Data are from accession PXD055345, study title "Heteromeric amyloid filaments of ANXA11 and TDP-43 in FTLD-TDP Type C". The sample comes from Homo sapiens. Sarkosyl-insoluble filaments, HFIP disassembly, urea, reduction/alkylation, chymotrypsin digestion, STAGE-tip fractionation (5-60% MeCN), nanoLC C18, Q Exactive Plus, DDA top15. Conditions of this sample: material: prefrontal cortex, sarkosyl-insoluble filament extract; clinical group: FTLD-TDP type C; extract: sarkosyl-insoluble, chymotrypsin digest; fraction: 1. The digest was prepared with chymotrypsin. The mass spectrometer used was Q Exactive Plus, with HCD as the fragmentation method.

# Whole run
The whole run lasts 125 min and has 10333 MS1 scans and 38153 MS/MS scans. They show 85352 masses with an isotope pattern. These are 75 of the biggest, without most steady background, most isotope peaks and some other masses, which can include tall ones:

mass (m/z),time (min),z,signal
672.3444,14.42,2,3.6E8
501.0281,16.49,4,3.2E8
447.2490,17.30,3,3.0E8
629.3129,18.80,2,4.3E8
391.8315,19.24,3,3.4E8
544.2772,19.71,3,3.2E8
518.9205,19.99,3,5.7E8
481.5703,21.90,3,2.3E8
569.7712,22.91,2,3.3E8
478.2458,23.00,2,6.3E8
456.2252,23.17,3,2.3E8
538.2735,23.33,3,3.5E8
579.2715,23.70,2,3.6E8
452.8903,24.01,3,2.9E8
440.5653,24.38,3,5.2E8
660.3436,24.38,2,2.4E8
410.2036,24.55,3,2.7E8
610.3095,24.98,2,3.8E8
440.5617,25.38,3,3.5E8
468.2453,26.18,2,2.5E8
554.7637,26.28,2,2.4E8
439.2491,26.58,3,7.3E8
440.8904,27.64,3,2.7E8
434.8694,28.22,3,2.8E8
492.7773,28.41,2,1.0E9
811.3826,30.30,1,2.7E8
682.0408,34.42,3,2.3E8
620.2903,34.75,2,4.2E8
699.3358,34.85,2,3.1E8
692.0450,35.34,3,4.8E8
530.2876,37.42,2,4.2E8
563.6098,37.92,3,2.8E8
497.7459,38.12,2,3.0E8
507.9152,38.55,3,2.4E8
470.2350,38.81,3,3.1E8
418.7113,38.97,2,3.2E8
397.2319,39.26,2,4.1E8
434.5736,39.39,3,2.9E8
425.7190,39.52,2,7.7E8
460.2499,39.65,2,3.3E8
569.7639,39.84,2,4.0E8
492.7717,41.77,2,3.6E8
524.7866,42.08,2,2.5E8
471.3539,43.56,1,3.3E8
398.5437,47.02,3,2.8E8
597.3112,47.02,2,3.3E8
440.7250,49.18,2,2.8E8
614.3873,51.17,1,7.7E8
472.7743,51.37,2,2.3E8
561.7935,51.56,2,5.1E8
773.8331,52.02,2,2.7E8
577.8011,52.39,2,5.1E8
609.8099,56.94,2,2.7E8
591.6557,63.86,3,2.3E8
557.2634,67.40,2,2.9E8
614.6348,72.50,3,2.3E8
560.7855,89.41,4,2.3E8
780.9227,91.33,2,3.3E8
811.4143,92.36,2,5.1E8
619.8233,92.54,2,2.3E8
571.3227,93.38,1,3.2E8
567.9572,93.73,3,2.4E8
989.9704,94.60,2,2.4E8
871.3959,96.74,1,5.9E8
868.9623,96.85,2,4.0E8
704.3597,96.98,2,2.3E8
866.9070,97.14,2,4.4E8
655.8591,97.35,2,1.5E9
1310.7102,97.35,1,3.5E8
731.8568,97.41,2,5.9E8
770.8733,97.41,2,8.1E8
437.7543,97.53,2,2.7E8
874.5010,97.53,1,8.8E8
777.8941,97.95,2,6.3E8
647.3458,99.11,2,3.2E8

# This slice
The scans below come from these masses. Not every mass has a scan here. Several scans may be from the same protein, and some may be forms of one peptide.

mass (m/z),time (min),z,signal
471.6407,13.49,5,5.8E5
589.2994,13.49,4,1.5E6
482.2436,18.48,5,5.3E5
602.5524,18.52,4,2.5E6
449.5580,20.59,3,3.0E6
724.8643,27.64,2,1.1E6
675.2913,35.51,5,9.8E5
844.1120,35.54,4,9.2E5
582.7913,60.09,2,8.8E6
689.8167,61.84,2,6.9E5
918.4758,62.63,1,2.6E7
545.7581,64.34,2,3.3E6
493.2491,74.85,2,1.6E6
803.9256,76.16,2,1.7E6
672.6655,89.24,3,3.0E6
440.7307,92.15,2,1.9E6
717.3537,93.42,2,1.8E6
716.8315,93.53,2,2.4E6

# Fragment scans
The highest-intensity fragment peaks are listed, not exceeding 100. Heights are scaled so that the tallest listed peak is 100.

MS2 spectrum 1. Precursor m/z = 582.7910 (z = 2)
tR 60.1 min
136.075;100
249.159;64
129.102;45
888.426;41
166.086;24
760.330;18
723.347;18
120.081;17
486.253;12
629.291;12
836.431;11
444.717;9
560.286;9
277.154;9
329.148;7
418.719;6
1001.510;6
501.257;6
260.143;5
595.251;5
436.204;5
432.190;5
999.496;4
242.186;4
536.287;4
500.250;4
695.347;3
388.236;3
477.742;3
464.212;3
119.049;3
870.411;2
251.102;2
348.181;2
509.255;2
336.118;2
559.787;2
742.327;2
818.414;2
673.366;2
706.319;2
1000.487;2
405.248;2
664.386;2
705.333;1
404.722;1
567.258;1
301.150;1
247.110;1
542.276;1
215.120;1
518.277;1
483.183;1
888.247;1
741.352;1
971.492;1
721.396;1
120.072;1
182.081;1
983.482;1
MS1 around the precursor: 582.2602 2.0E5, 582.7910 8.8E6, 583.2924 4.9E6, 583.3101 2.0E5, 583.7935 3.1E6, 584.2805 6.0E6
Putative peptide: YLKMKGDYF
Estimated confidence: secure
Protein: 14-3-3 protein beta/alpha (YWHAB, P31946) (or a close relative)
Assignments: F immonium 120.08, Y immonium 136.08, y1 166.09, int. LK 242.19, a2 249.16, int. KM 260.14, b2 277.15, int. KGD 301.15, y2 329.15, int. GDY 336.12, int. KMK 388.24, b3 405.25, b7++ 418.72, int. MKGD 432.19, y7-NH3++ 436.20, y7++ 444.72, int. KGDY 464.21, y4-H2O 483.18, b8++ 500.25, y8++ 501.26, b4-H2O 518.28, b4 536.29, y5 629.29, b5 664.39, y6-H2O 742.33, y6 760.33, b7-H2O 818.41, b7 836.43, y7-H2O 870.41, y7 888.43, b8 999.50, y8 1001.51

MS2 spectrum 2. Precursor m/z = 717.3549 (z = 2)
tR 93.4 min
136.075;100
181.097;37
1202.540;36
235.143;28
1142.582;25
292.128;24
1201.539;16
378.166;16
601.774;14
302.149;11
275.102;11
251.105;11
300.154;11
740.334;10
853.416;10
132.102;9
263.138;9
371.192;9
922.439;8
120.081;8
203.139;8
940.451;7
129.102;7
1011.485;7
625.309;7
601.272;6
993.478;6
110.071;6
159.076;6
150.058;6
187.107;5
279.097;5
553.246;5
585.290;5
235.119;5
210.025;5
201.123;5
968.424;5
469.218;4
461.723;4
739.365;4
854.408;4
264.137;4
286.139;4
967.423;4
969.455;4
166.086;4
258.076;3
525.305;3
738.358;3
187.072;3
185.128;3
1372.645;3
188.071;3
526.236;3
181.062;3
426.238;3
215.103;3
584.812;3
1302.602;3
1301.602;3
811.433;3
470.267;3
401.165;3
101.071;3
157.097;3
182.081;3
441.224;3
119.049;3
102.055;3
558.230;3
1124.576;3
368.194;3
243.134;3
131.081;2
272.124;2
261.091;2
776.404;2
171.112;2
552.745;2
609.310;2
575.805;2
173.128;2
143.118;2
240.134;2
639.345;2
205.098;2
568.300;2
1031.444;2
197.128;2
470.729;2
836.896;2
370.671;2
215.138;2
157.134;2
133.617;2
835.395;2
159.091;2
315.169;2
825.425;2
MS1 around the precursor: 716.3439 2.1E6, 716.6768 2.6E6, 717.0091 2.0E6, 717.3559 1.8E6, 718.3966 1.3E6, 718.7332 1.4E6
Putative peptide: YQPSFHGVDLSAL
Estimated confidence: probable
Protein: Histone-arginine methyltransferase CARM1 (CARM1, Q86X55)
Assignments: Q immonium 101.07, H immonium 110.07, F immonium 120.08, y1 132.10, Y immonium 136.08, y2-H2O 185.13, y2 203.14, int. GVD 272.12, b2-NH3 275.10, b2 292.13, int. FHGV 441.22, int. PSFH 469.22, int. PSFHG 526.24, int. PSFHGV 625.31, y8 811.43, y11-H2O 1124.58, y11 1142.58, b12 1302.60
Another precursor seems to contribute: VYDVGELAVPHNDEWTRF, charge 3, m/z 716.34; its peaks: y1 166.09, b2 263.14, b3 378.17, y4 609.31, y5 738.36, y7 967.42, y9 1201.54

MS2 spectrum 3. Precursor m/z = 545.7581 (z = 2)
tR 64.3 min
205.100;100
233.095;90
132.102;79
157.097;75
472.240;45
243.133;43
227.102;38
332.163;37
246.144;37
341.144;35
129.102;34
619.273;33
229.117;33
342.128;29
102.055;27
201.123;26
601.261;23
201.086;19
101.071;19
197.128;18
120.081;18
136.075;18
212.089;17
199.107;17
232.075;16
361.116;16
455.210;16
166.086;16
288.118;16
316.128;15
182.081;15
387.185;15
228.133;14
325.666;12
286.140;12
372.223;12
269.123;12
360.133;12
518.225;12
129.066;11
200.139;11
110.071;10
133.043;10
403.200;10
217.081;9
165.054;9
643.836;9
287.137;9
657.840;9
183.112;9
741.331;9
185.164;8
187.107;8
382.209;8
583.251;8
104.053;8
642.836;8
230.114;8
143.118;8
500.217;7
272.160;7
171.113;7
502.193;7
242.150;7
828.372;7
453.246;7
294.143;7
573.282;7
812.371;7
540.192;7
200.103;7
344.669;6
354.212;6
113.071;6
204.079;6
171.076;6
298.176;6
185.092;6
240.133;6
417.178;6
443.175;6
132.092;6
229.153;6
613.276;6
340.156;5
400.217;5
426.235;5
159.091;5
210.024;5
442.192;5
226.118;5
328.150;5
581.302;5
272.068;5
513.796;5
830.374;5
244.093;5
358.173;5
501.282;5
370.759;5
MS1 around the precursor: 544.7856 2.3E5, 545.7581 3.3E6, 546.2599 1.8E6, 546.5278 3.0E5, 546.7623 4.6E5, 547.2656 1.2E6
Putative peptide: TMVADTPENL
Estimated confidence: secure
Protein: LIM and SH3 domain protein 1 (LASP1, Q14847)
Assignments: E immonium 102.06, M immonium 104.05, y1 132.10, a2 205.10, y2-H2O 228.13, y2-NH3 229.12, b2 233.10, y2 246.14, int. VAD 286.14, int. ADT 288.12, int. TPE 328.15, b3 332.16, int. PEN 341.14, int. VADT 387.19, b4 403.20, int. MVAD 417.18, int. TPEN 442.19, int. DTPE 443.18, y4-NH3 455.21, y4 472.24, b5-H2O 500.22, b5 518.23, y5 573.28, b6-H2O 601.26, b6 619.27

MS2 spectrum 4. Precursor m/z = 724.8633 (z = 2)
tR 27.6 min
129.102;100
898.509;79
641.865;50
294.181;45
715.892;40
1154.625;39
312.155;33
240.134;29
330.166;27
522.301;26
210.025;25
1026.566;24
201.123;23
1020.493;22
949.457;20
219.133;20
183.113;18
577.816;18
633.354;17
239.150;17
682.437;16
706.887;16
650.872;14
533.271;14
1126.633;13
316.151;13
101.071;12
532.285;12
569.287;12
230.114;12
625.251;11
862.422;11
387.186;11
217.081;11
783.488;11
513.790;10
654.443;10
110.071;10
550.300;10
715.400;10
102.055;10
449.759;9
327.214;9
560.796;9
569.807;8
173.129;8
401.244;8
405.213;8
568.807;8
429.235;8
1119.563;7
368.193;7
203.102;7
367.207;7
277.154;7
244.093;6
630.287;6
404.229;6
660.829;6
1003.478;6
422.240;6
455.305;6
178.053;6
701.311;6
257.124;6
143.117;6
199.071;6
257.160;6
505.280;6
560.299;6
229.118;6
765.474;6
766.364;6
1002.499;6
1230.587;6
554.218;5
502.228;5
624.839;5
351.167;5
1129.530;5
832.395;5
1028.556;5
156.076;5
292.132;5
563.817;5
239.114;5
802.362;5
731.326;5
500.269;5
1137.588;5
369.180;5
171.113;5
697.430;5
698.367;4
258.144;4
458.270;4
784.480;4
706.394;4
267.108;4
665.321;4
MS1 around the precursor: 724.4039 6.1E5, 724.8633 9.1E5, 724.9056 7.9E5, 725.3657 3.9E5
Putative peptide: LSEVASGDNKQTTV
Estimated confidence: secure
Protein: 14-3-3 protein beta/alpha (YWHAB, P31946)
Assignments: Q immonium 101.07, E immonium 102.06, a2 173.13, b2-H2O 183.11, b2 201.12, y2 219.13, b3-H2O 312.16, b3 330.17, b4 429.24, b5 500.27, b6-H2O 569.29, y8 862.42, y9 949.46, y10-NH3 1003.48, y10 1020.49, y11 1119.56, b12 1230.59

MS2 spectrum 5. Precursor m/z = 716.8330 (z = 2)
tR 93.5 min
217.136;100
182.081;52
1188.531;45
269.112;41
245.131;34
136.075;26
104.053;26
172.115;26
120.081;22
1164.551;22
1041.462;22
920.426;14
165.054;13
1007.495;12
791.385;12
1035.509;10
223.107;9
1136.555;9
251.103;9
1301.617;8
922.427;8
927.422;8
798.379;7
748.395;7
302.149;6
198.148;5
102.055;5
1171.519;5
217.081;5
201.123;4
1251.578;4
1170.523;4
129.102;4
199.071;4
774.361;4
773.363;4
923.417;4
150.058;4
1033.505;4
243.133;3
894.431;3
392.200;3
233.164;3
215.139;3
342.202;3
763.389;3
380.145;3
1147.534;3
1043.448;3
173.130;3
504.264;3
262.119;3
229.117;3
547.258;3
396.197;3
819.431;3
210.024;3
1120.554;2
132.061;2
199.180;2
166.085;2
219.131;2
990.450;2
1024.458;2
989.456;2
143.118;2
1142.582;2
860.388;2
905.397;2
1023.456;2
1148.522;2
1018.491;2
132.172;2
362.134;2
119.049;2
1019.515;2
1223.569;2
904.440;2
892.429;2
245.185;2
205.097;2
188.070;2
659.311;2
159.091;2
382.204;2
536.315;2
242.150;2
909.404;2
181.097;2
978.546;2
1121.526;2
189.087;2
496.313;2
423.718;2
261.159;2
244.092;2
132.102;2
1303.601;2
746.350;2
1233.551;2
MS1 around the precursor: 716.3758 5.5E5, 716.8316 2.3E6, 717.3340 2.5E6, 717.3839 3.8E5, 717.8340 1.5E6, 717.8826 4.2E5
Putative peptide: MLFNERMLESY
Estimated confidence: secure
Protein: Histone-arginine methyltransferase CARM1 (CARM1, Q86X55)
Assignments: E immonium 102.06, M immonium 104.05, F immonium 120.08, Y immonium 136.08, y1 182.08, int. ES-CO 189.09, int. ES-H2O 199.07, int. LE-CO 215.14, int. ES 217.08, a2 217.14, int. LF-CO 233.16, int. LE 243.13, int. NE 244.09, b2 245.13, y2-H2O 251.10, int. LF 261.16, int. FN 262.12, y2 269.11, y3-H2O 380.15, b3 392.20, b6++ 396.20, int. FNER 547.26, a6 763.39, b6-NH3 774.36, b6 791.39, y6 798.38, a7 894.43, b7-NH3 905.40, y7-H2O 909.40, b7 922.43, y7 927.42, b8-NH3 1018.49, y8-H2O 1023.46, y8-H2O isotope 1024.46, b8 1035.51, y8 1041.46, a9 1136.56, b9-NH3 1147.53, b9 1164.55, y9-H2O 1170.52, y9-H2O isotope 1171.52, y9 1188.53, b10 1251.58, y10 1301.62

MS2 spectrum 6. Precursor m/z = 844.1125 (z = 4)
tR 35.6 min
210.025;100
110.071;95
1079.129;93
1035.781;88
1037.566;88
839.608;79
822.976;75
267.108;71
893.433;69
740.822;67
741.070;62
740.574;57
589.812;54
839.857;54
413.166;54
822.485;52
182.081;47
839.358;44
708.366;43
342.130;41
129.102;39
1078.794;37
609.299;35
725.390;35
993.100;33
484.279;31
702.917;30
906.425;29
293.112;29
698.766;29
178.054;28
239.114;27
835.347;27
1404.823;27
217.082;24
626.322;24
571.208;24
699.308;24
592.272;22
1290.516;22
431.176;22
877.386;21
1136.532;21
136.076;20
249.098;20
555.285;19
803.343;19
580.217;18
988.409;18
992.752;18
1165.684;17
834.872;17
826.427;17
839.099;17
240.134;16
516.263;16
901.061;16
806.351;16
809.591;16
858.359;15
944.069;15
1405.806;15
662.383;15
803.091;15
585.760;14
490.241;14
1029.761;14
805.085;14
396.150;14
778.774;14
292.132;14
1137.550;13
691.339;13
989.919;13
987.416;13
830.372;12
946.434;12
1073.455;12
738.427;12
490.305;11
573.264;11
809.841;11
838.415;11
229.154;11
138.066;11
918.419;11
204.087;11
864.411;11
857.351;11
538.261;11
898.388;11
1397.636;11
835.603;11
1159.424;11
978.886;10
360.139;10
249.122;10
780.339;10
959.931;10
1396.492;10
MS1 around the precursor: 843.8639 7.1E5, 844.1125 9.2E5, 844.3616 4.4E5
Putative peptide: HEEFEKSRMGPSGGEGMEPERRDSQDGSSY isolated at M+2
Estimated confidence: probable
Protein: LIM and SH3 domain protein 1 (LASP1, Q14847)
Assignments: H immonium 110.07, Y immonium 136.08, y1 182.08, a2 239.11, b2-H2O 249.10, b2 267.11, b3 396.15, y4 413.17, y10++ 585.76, b12-H2O++ 699.31, parent-H2O++++ 839.10, parent-NH3++++ 839.36, parent-NH3++++ isotope 839.61, parent-NH3++++ 2nd isotope 839.86, y15++ 857.35, b18++ 988.41, y27+++ 992.75, y28+++ 1035.78, y29+++ 1078.79, y29+++ isotope 1079.13, b12-H2O 1397.64

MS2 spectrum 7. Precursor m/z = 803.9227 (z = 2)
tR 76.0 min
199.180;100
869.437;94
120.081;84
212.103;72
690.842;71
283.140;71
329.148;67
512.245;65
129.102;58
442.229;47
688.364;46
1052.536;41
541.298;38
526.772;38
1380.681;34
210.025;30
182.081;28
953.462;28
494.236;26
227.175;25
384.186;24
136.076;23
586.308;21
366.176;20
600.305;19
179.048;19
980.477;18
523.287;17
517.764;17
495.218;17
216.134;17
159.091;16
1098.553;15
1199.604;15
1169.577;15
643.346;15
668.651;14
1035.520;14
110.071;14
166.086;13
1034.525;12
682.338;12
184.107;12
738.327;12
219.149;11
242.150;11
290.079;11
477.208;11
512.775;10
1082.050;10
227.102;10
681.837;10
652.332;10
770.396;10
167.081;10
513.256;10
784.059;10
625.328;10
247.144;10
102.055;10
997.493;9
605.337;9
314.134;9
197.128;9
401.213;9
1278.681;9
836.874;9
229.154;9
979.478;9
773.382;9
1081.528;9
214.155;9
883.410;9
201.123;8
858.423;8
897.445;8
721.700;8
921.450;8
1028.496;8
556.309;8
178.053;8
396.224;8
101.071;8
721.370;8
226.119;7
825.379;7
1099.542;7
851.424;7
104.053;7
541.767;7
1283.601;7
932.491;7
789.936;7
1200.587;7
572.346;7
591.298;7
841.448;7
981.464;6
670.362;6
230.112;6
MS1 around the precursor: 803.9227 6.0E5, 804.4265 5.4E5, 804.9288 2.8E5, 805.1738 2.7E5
Putative peptide: LIPNATQPESKVFY
Estimated confidence: secure
Protein: 14-3-3 protein beta/alpha (YWHAB, P31946)
Assignments: Q immonium 101.07, E immonium 102.06, F immonium 120.08, Y immonium 136.08, y1 182.08, a2 199.18, b2 227.18, int. PNA 283.14, int. PES 314.13, y2 329.15, int. PNAT 384.19, int. IPNA 396.22, int. PESK 442.23, int. PNATQ 512.25, int. PESKV 541.30, y4 556.31, y5-H2O 625.33, y5 643.35, y12-H2O++ 681.84, y12-NH3++ 682.34, int. PESKVF 688.36, y12++ 690.84, y7-H2O 851.42, y7 869.44, y8-H2O 979.48, y8-NH3 980.48, y8 997.49, b10-NH3 1034.53, b10-NH3 isotope 1035.52, y9-NH3 1081.53, y9 1098.55, y10 1169.58, b12 1278.68, y12 1380.68

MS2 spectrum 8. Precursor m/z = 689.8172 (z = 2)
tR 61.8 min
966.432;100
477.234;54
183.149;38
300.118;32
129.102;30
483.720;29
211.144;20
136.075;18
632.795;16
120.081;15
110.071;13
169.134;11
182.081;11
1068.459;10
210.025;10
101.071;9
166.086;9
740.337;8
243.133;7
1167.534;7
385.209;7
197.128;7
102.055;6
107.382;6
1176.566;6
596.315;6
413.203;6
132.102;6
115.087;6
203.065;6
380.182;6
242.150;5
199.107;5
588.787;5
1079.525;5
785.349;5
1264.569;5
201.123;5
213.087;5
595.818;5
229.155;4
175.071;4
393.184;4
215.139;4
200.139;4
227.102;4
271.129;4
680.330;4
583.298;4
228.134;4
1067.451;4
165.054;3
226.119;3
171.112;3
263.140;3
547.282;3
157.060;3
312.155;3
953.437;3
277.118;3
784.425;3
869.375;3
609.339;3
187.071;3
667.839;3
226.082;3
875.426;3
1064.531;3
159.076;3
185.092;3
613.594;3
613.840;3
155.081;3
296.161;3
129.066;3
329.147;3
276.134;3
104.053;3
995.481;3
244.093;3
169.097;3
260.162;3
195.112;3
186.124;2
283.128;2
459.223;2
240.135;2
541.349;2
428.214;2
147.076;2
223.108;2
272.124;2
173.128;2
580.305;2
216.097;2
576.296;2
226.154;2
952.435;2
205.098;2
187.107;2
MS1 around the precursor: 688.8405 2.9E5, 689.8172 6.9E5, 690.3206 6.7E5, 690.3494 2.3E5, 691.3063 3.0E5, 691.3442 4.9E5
Putative peptide: SDPLPEC(+57.02)REIY
Estimated confidence: secure
Protein: Complement decay-accelerating factor (CD55, P08174)
Assignments: E immonium 102.06, Y immonium 136.08, a2 175.07, y1 182.08, b2 203.07, a3 272.12, b3 300.12, a4 385.21, b4 413.20, y7++ 483.72, y4 580.31, y9++ 588.79, y5 740.34, y6 869.38, y7 966.43, b9-NH3 1067.45, y8 1079.53, y9 1176.57

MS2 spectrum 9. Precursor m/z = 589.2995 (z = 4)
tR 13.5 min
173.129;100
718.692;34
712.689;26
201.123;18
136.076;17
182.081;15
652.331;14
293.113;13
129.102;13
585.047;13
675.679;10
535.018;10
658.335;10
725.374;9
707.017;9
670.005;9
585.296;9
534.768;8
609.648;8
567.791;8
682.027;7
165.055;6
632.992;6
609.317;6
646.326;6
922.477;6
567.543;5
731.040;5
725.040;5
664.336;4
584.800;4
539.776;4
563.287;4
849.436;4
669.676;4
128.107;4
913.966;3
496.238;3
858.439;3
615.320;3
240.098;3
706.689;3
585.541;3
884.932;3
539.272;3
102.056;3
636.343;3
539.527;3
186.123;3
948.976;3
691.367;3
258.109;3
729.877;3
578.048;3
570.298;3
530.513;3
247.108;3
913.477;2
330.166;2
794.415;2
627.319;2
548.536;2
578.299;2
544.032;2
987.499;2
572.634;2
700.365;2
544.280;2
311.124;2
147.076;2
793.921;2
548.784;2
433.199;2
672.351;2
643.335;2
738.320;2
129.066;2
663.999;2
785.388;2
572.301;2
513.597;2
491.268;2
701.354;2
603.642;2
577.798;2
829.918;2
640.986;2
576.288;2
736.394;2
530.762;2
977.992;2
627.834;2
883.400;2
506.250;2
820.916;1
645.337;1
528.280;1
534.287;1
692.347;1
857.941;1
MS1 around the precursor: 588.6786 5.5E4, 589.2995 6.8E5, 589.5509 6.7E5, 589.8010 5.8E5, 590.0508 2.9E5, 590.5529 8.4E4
Putative peptide: SIEQKTERNEKKQQMGKEY
Estimated confidence: secure
Protein: 14-3-3 protein beta/alpha (YWHAB, P31946)
Assignments: E immonium 102.06, Y immonium 136.08, a2 173.13, y1 182.08, int. GK 186.12, b2 201.12, int. EQ-H2O 240.10, int. EQ 258.11, y2-H2O 293.11, y2 311.12, b3 330.17, y7-H2O++ 433.20, b12+++ 491.27, y4 496.24, y8++ 506.25, y12+++ 513.60, y17++++ 539.27, y17++++ isotope 539.53, y17++++ 2nd isotope 539.78, y18++++ 567.54, y18++++ isotope 567.79, y9++ 570.30, parent-H2O++++ 584.80, parent-NH3++++ 585.05, parent-NH3++++ isotope 585.30, parent-NH3++++ 2nd isotope 585.54, y15+++ 632.99, b11++ 672.35, y16+++ 675.68, b17+++ 682.03, y17+++ 718.69, b18+++ 725.04, b18+++ isotope 725.37, b12++ 736.39, y6-NH3 738.32, y7 883.40, y14++ 884.93, y15++ 948.98

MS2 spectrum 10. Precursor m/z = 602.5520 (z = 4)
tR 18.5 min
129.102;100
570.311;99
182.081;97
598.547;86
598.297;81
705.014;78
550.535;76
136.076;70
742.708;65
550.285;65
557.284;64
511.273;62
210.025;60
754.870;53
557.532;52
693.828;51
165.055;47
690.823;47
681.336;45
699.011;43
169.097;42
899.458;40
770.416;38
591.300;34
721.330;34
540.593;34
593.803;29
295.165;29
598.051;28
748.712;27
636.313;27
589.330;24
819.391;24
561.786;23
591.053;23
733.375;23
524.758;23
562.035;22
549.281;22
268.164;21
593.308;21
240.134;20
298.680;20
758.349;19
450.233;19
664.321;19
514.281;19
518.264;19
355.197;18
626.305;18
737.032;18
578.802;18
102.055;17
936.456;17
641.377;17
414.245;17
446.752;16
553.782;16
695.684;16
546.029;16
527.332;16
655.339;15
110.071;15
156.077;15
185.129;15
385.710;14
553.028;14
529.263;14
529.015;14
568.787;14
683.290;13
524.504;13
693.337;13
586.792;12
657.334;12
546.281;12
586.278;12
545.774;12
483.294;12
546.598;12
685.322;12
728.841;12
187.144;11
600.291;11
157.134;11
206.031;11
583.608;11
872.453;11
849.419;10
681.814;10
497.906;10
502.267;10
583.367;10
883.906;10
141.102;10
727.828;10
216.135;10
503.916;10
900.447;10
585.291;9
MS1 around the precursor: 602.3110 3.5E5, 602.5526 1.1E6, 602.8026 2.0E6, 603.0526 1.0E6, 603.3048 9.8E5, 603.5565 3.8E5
Putative peptide: RKEINEEKEDDEQNRKALY
Estimated confidence: secure
Protein: Palmdelphin (PALMD, Q9NP74)
Assignments: E immonium 102.06, Y immonium 136.08, y1 182.08, y2 295.17, b6++ 385.71, b3 414.25, y7++ 446.75, b7++ 450.23, y8-H2O++ 502.27, y8++ 511.27, b8++ 514.28, b4 527.33, y13+++ 546.60, y9++ 568.79, b9++ 578.80, parent-H2O++++ 598.05, parent-NH3++++ 598.30, parent-NH3++++ isotope 598.55, y10++ 626.31, b10++ 636.31, b5 641.38, b16+++ 681.34, y11-H2O++ 681.81, b11-NH3++ 685.32, y11++ 690.82, b11++ 693.83, b17+++ 705.01, b18+++ 742.71, y12++ 754.87, b12++ 758.35, b6 770.42, y13++ 819.39, y14++ 883.91, b7 899.46

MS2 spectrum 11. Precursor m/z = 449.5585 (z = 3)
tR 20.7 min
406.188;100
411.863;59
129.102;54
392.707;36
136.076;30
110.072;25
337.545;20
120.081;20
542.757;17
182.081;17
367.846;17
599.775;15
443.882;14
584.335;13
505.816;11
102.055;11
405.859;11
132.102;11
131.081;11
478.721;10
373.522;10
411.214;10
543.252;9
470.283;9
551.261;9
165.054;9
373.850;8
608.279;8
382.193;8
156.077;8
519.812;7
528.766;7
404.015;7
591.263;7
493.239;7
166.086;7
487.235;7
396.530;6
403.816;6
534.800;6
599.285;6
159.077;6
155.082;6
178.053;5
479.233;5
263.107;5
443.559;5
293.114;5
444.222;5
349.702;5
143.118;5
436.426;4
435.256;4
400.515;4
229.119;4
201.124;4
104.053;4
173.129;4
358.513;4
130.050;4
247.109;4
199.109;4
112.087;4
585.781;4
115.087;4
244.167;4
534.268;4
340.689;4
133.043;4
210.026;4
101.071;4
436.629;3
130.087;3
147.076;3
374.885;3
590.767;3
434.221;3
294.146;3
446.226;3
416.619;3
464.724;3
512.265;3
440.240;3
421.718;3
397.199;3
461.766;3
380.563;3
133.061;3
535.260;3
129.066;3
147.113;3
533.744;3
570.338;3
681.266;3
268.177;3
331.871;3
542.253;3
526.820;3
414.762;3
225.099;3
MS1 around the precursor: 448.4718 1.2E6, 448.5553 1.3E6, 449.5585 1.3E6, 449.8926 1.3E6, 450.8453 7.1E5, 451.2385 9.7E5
Putative peptide: DRREREMQNL
Estimated confidence: outside chance
Protein: Secretory carrier-associated membrane protein 1 (SCAMP1, O15126), if the peptide is right
Assignments: Q immonium 101.07, E immonium 102.06, M immonium 104.05, R-NH3 immonium 112.09, y1 132.10, y2-NH3 229.12, b3-NH3 411.21, b6++ 421.72, parent-H2O+++ 443.56, parent-NH3+++ 443.88, b7-NH3++ 478.72, b7++ 487.24, b8-H2O++ 542.25, b8-NH3++ 542.76, b8++ 551.26, b9-H2O++ 599.29, b9-NH3++ 599.78, b9++ 608.28

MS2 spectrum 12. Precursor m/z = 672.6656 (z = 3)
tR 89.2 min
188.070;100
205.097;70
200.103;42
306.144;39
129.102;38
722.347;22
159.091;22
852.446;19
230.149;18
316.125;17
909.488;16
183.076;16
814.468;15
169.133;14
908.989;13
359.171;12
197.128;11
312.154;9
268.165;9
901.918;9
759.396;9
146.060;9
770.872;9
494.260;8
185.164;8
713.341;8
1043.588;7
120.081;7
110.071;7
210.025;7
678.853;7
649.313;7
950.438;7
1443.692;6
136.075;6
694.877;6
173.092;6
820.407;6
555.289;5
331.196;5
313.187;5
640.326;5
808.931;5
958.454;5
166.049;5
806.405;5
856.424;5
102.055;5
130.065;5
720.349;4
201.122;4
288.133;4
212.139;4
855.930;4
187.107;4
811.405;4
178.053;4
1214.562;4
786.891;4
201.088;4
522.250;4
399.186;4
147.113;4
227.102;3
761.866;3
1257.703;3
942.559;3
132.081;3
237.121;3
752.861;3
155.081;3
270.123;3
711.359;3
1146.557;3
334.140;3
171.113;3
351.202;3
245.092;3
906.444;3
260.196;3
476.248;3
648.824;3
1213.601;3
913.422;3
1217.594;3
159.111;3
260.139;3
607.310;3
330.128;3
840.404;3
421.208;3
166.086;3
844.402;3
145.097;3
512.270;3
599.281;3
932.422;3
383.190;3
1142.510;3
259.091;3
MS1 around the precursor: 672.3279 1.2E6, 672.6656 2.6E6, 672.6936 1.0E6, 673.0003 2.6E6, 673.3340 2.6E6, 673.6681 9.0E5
Putative peptide: TKTYPEWHVATEPVATW
Estimated confidence: secure
Protein: Deoxyguanosine kinase, mitochondrial (DGUOK, Q16854)
Assignments: E immonium 102.06, H immonium 110.07, Y immonium 136.08, W immonium 159.09, y1 205.10, b2-H2O 212.14, b2 230.15, int. PVA 268.17, y2-H2O 288.13, y2 306.14, b3-H2O 313.19, b3 331.20, y3-H2O 359.17, int. ATEP 399.19, y4 476.25, b4 494.26, b8++ 522.25, y5-H2O 555.29, b10++ 607.31, y11++ 648.82, b11-NH3++ 649.31, y12++ 713.34, b6 720.35, b12++ 722.35, y13-H2O++ 752.86, y13++ 761.87, b13++ 770.87, b14-H2O++ 811.41, b14++ 820.41, b15++ 855.93, y8-H2O 856.42, b7 906.44, b10 1213.60, b12 1443.69

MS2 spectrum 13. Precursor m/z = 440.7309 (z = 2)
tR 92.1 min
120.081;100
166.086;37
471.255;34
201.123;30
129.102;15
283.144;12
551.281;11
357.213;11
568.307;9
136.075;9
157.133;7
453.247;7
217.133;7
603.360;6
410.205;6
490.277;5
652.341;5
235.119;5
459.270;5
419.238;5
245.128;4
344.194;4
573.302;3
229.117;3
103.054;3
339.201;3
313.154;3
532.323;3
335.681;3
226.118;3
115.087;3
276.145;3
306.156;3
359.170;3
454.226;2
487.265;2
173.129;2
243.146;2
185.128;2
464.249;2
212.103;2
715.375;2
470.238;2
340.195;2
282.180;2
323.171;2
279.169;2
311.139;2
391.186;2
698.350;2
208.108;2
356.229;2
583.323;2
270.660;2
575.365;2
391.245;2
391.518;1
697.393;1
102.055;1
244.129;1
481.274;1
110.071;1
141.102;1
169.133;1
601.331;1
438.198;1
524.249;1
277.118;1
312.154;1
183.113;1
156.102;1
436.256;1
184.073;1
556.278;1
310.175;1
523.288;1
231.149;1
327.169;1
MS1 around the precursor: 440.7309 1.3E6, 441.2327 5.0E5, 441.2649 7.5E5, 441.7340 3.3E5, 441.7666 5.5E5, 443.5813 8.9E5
Putative peptide: DLKNPFF
Estimated confidence: secure
Protein: Histone-arginine methyltransferase CARM1 (CARM1, Q86X55)
Assignments: F immonium 120.08, y1 166.09, a2 201.12, int. NP 212.10, int. PF-CO 217.13, b2 229.12, int. KN 243.15, int. PF 245.13, b5-NH3++ 276.15, y2 313.15, b3-H2O 339.20, int. KNP 340.20, int. LKN 356.23, b3 357.21, int. NPF 359.17, y3 410.21, b4-H2O 453.25, b4-NH3 454.23, b4 471.26, int. KNPF 487.27, y4 524.25, b5-NH3 551.28, b5 568.31, y5 652.34, b6-NH3 698.35, b6 715.38

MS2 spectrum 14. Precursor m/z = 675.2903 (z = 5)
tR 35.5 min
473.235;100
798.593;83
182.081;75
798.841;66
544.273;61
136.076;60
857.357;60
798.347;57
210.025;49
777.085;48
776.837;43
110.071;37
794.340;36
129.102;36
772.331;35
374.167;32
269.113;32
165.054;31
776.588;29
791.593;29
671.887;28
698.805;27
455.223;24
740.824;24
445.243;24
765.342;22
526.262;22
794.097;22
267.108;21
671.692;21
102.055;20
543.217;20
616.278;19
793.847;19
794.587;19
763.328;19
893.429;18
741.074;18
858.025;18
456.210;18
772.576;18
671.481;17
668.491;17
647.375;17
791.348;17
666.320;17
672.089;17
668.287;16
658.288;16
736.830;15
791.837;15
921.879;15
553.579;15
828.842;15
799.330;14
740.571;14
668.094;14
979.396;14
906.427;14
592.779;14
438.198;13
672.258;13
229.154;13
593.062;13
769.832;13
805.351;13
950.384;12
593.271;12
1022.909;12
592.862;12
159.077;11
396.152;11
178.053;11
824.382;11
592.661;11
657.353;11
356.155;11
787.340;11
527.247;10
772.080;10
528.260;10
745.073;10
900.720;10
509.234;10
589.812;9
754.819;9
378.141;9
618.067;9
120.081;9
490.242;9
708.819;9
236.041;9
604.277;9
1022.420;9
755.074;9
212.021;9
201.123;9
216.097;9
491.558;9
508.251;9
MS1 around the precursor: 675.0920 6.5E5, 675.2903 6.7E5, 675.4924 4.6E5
Putative peptide: HEEFEKSRMGPSGGEGMEPERRDSQDGSSY isolated at M+1
Estimated confidence: secure
Protein: LIM and SH3 domain protein 1 (LASP1, Q14847)
Assignments: E immonium 102.06, H immonium 110.07, F immonium 120.08, Y immonium 136.08, y1 182.08, b2 267.11, y2 269.11, b3-H2O 378.14, b3 396.15, b13+++ 491.56, b4 543.22, b15+++ 553.58, b10++ 616.28, parent-H2O^5 671.48, parent-NH3^5 671.69, parent-NH3^5 isotope 671.89, parent-NH3^5 2nd isotope 672.09, b5 672.26, y12++ 698.81, b13++ 736.83, y13-NH3++ 754.82, y13++ 763.33, b14++ 765.34, y14++ 828.84, y15++ 857.36, y24+++ 858.03, y25+++ 900.72, y16++ 921.88, y17++ 950.38, b18-H2O++ 979.40, y19++ 1022.42

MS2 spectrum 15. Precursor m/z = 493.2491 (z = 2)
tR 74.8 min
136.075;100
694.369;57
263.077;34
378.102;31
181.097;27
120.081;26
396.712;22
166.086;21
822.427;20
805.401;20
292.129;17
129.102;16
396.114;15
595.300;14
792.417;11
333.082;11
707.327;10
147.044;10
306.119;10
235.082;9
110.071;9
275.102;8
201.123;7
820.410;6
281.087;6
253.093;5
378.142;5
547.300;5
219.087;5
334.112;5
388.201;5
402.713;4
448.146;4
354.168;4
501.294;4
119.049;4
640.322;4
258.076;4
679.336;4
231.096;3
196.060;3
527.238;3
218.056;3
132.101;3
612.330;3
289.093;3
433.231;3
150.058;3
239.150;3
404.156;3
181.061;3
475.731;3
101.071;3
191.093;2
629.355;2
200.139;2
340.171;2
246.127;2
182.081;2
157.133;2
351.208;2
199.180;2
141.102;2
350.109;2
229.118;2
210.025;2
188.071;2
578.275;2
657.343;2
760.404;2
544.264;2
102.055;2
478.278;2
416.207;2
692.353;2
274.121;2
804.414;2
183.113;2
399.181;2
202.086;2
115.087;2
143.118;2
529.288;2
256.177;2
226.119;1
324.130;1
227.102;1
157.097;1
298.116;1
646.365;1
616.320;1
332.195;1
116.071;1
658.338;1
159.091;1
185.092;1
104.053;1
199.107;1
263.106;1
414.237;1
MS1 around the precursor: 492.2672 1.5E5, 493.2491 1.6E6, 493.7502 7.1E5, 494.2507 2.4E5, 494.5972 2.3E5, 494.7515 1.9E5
Putative peptide: YQVRC(+57.02)LF
Estimated confidence: secure
Protein: Histone-arginine methyltransferase CARM1 (CARM1, Q86X55)
Assignments: Q immonium 101.07, F immonium 120.08, Y immonium 136.08, y1 166.09, int. VR 256.18, b2-H2O 274.12, b2-NH3 275.10, b2 292.13, b5++ 354.17, int. VRC(+57.02) 416.21, b4-H2O 529.29, int. QVRC(+57.02) 544.26, b4 547.30, y4-NH3 578.28, y4 595.30, a5 679.34, y5 694.37, b5 707.33, a6 792.42, y6-NH3 805.40, b6 820.41, y6 822.43

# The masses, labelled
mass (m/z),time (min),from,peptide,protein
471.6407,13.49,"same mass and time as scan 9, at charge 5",SIEQKTERNEKKQQMGKEY,YWHAB
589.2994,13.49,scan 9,SIEQKTERNEKKQQMGKEY,YWHAB
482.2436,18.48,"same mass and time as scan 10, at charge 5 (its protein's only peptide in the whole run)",RKEINEEKEDDEQNRKALY,PALMD (rests on one peptide)
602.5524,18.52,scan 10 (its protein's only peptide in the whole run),RKEINEEKEDDEQNRKALY,PALMD (rests on one peptide)
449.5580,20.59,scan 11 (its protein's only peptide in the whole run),DRREREMQNL (only a guess),"SCAMP1, if the peptide is right (rests on one peptide)"
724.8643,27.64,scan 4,LSEVASGDNKQTTV,YWHAB
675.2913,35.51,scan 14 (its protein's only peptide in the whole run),HEEFEKSRMGPSGGEGMEPERRDSQDGSSY isolated at M+1,LASP1 (rests on one peptide)
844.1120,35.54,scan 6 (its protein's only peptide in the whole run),HEEFEKSRMGPSGGEGMEPERRDSQDGSSY isolated at M+2,LASP1 (rests on one peptide)
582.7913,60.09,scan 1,YLKMKGDYF,YWHAB (or a close relative)
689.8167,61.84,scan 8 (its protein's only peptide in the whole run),SDPLPEC(+57.02)REIY,CD55 (rests on one peptide)
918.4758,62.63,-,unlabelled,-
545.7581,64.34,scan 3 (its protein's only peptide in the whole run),TMVADTPENL,LASP1 (rests on one peptide)
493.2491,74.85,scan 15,YQVRC(+57.02)LF,CARM1
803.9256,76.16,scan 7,LIPNATQPESKVFY,YWHAB
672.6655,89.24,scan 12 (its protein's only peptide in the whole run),TKTYPEWHVATEPVATW,DGUOK (rests on one peptide)
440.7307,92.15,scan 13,DLKNPFF,CARM1
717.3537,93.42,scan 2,YQPSFHGVDLSAL,CARM1
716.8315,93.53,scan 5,MLFNERMLESY,CARM1

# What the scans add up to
- Scans 1, 4, 7 and 9: 4 peptides of 14-3-3 protein beta/alpha (YWHAB, P31946). These scans cover residues 66-84, 107-128 and 131-144 of its 246 residues. 1 of the peptides could also come from a close relative.
- Scans 2, 5, 13 and 15: 4 peptides of Histone-arginine methyltransferase CARM1 (CARM1, Q86X55). These scans cover residues 262-272, 314-326, 416-422 and 468-474 of its 608 residues.
- Scans 3, 6 and 14: 2 peptides of LIM and SH3 domain protein 1 (LASP1, Q14847). These scans cover residues 63-72 and 123-152 of its 261 residues.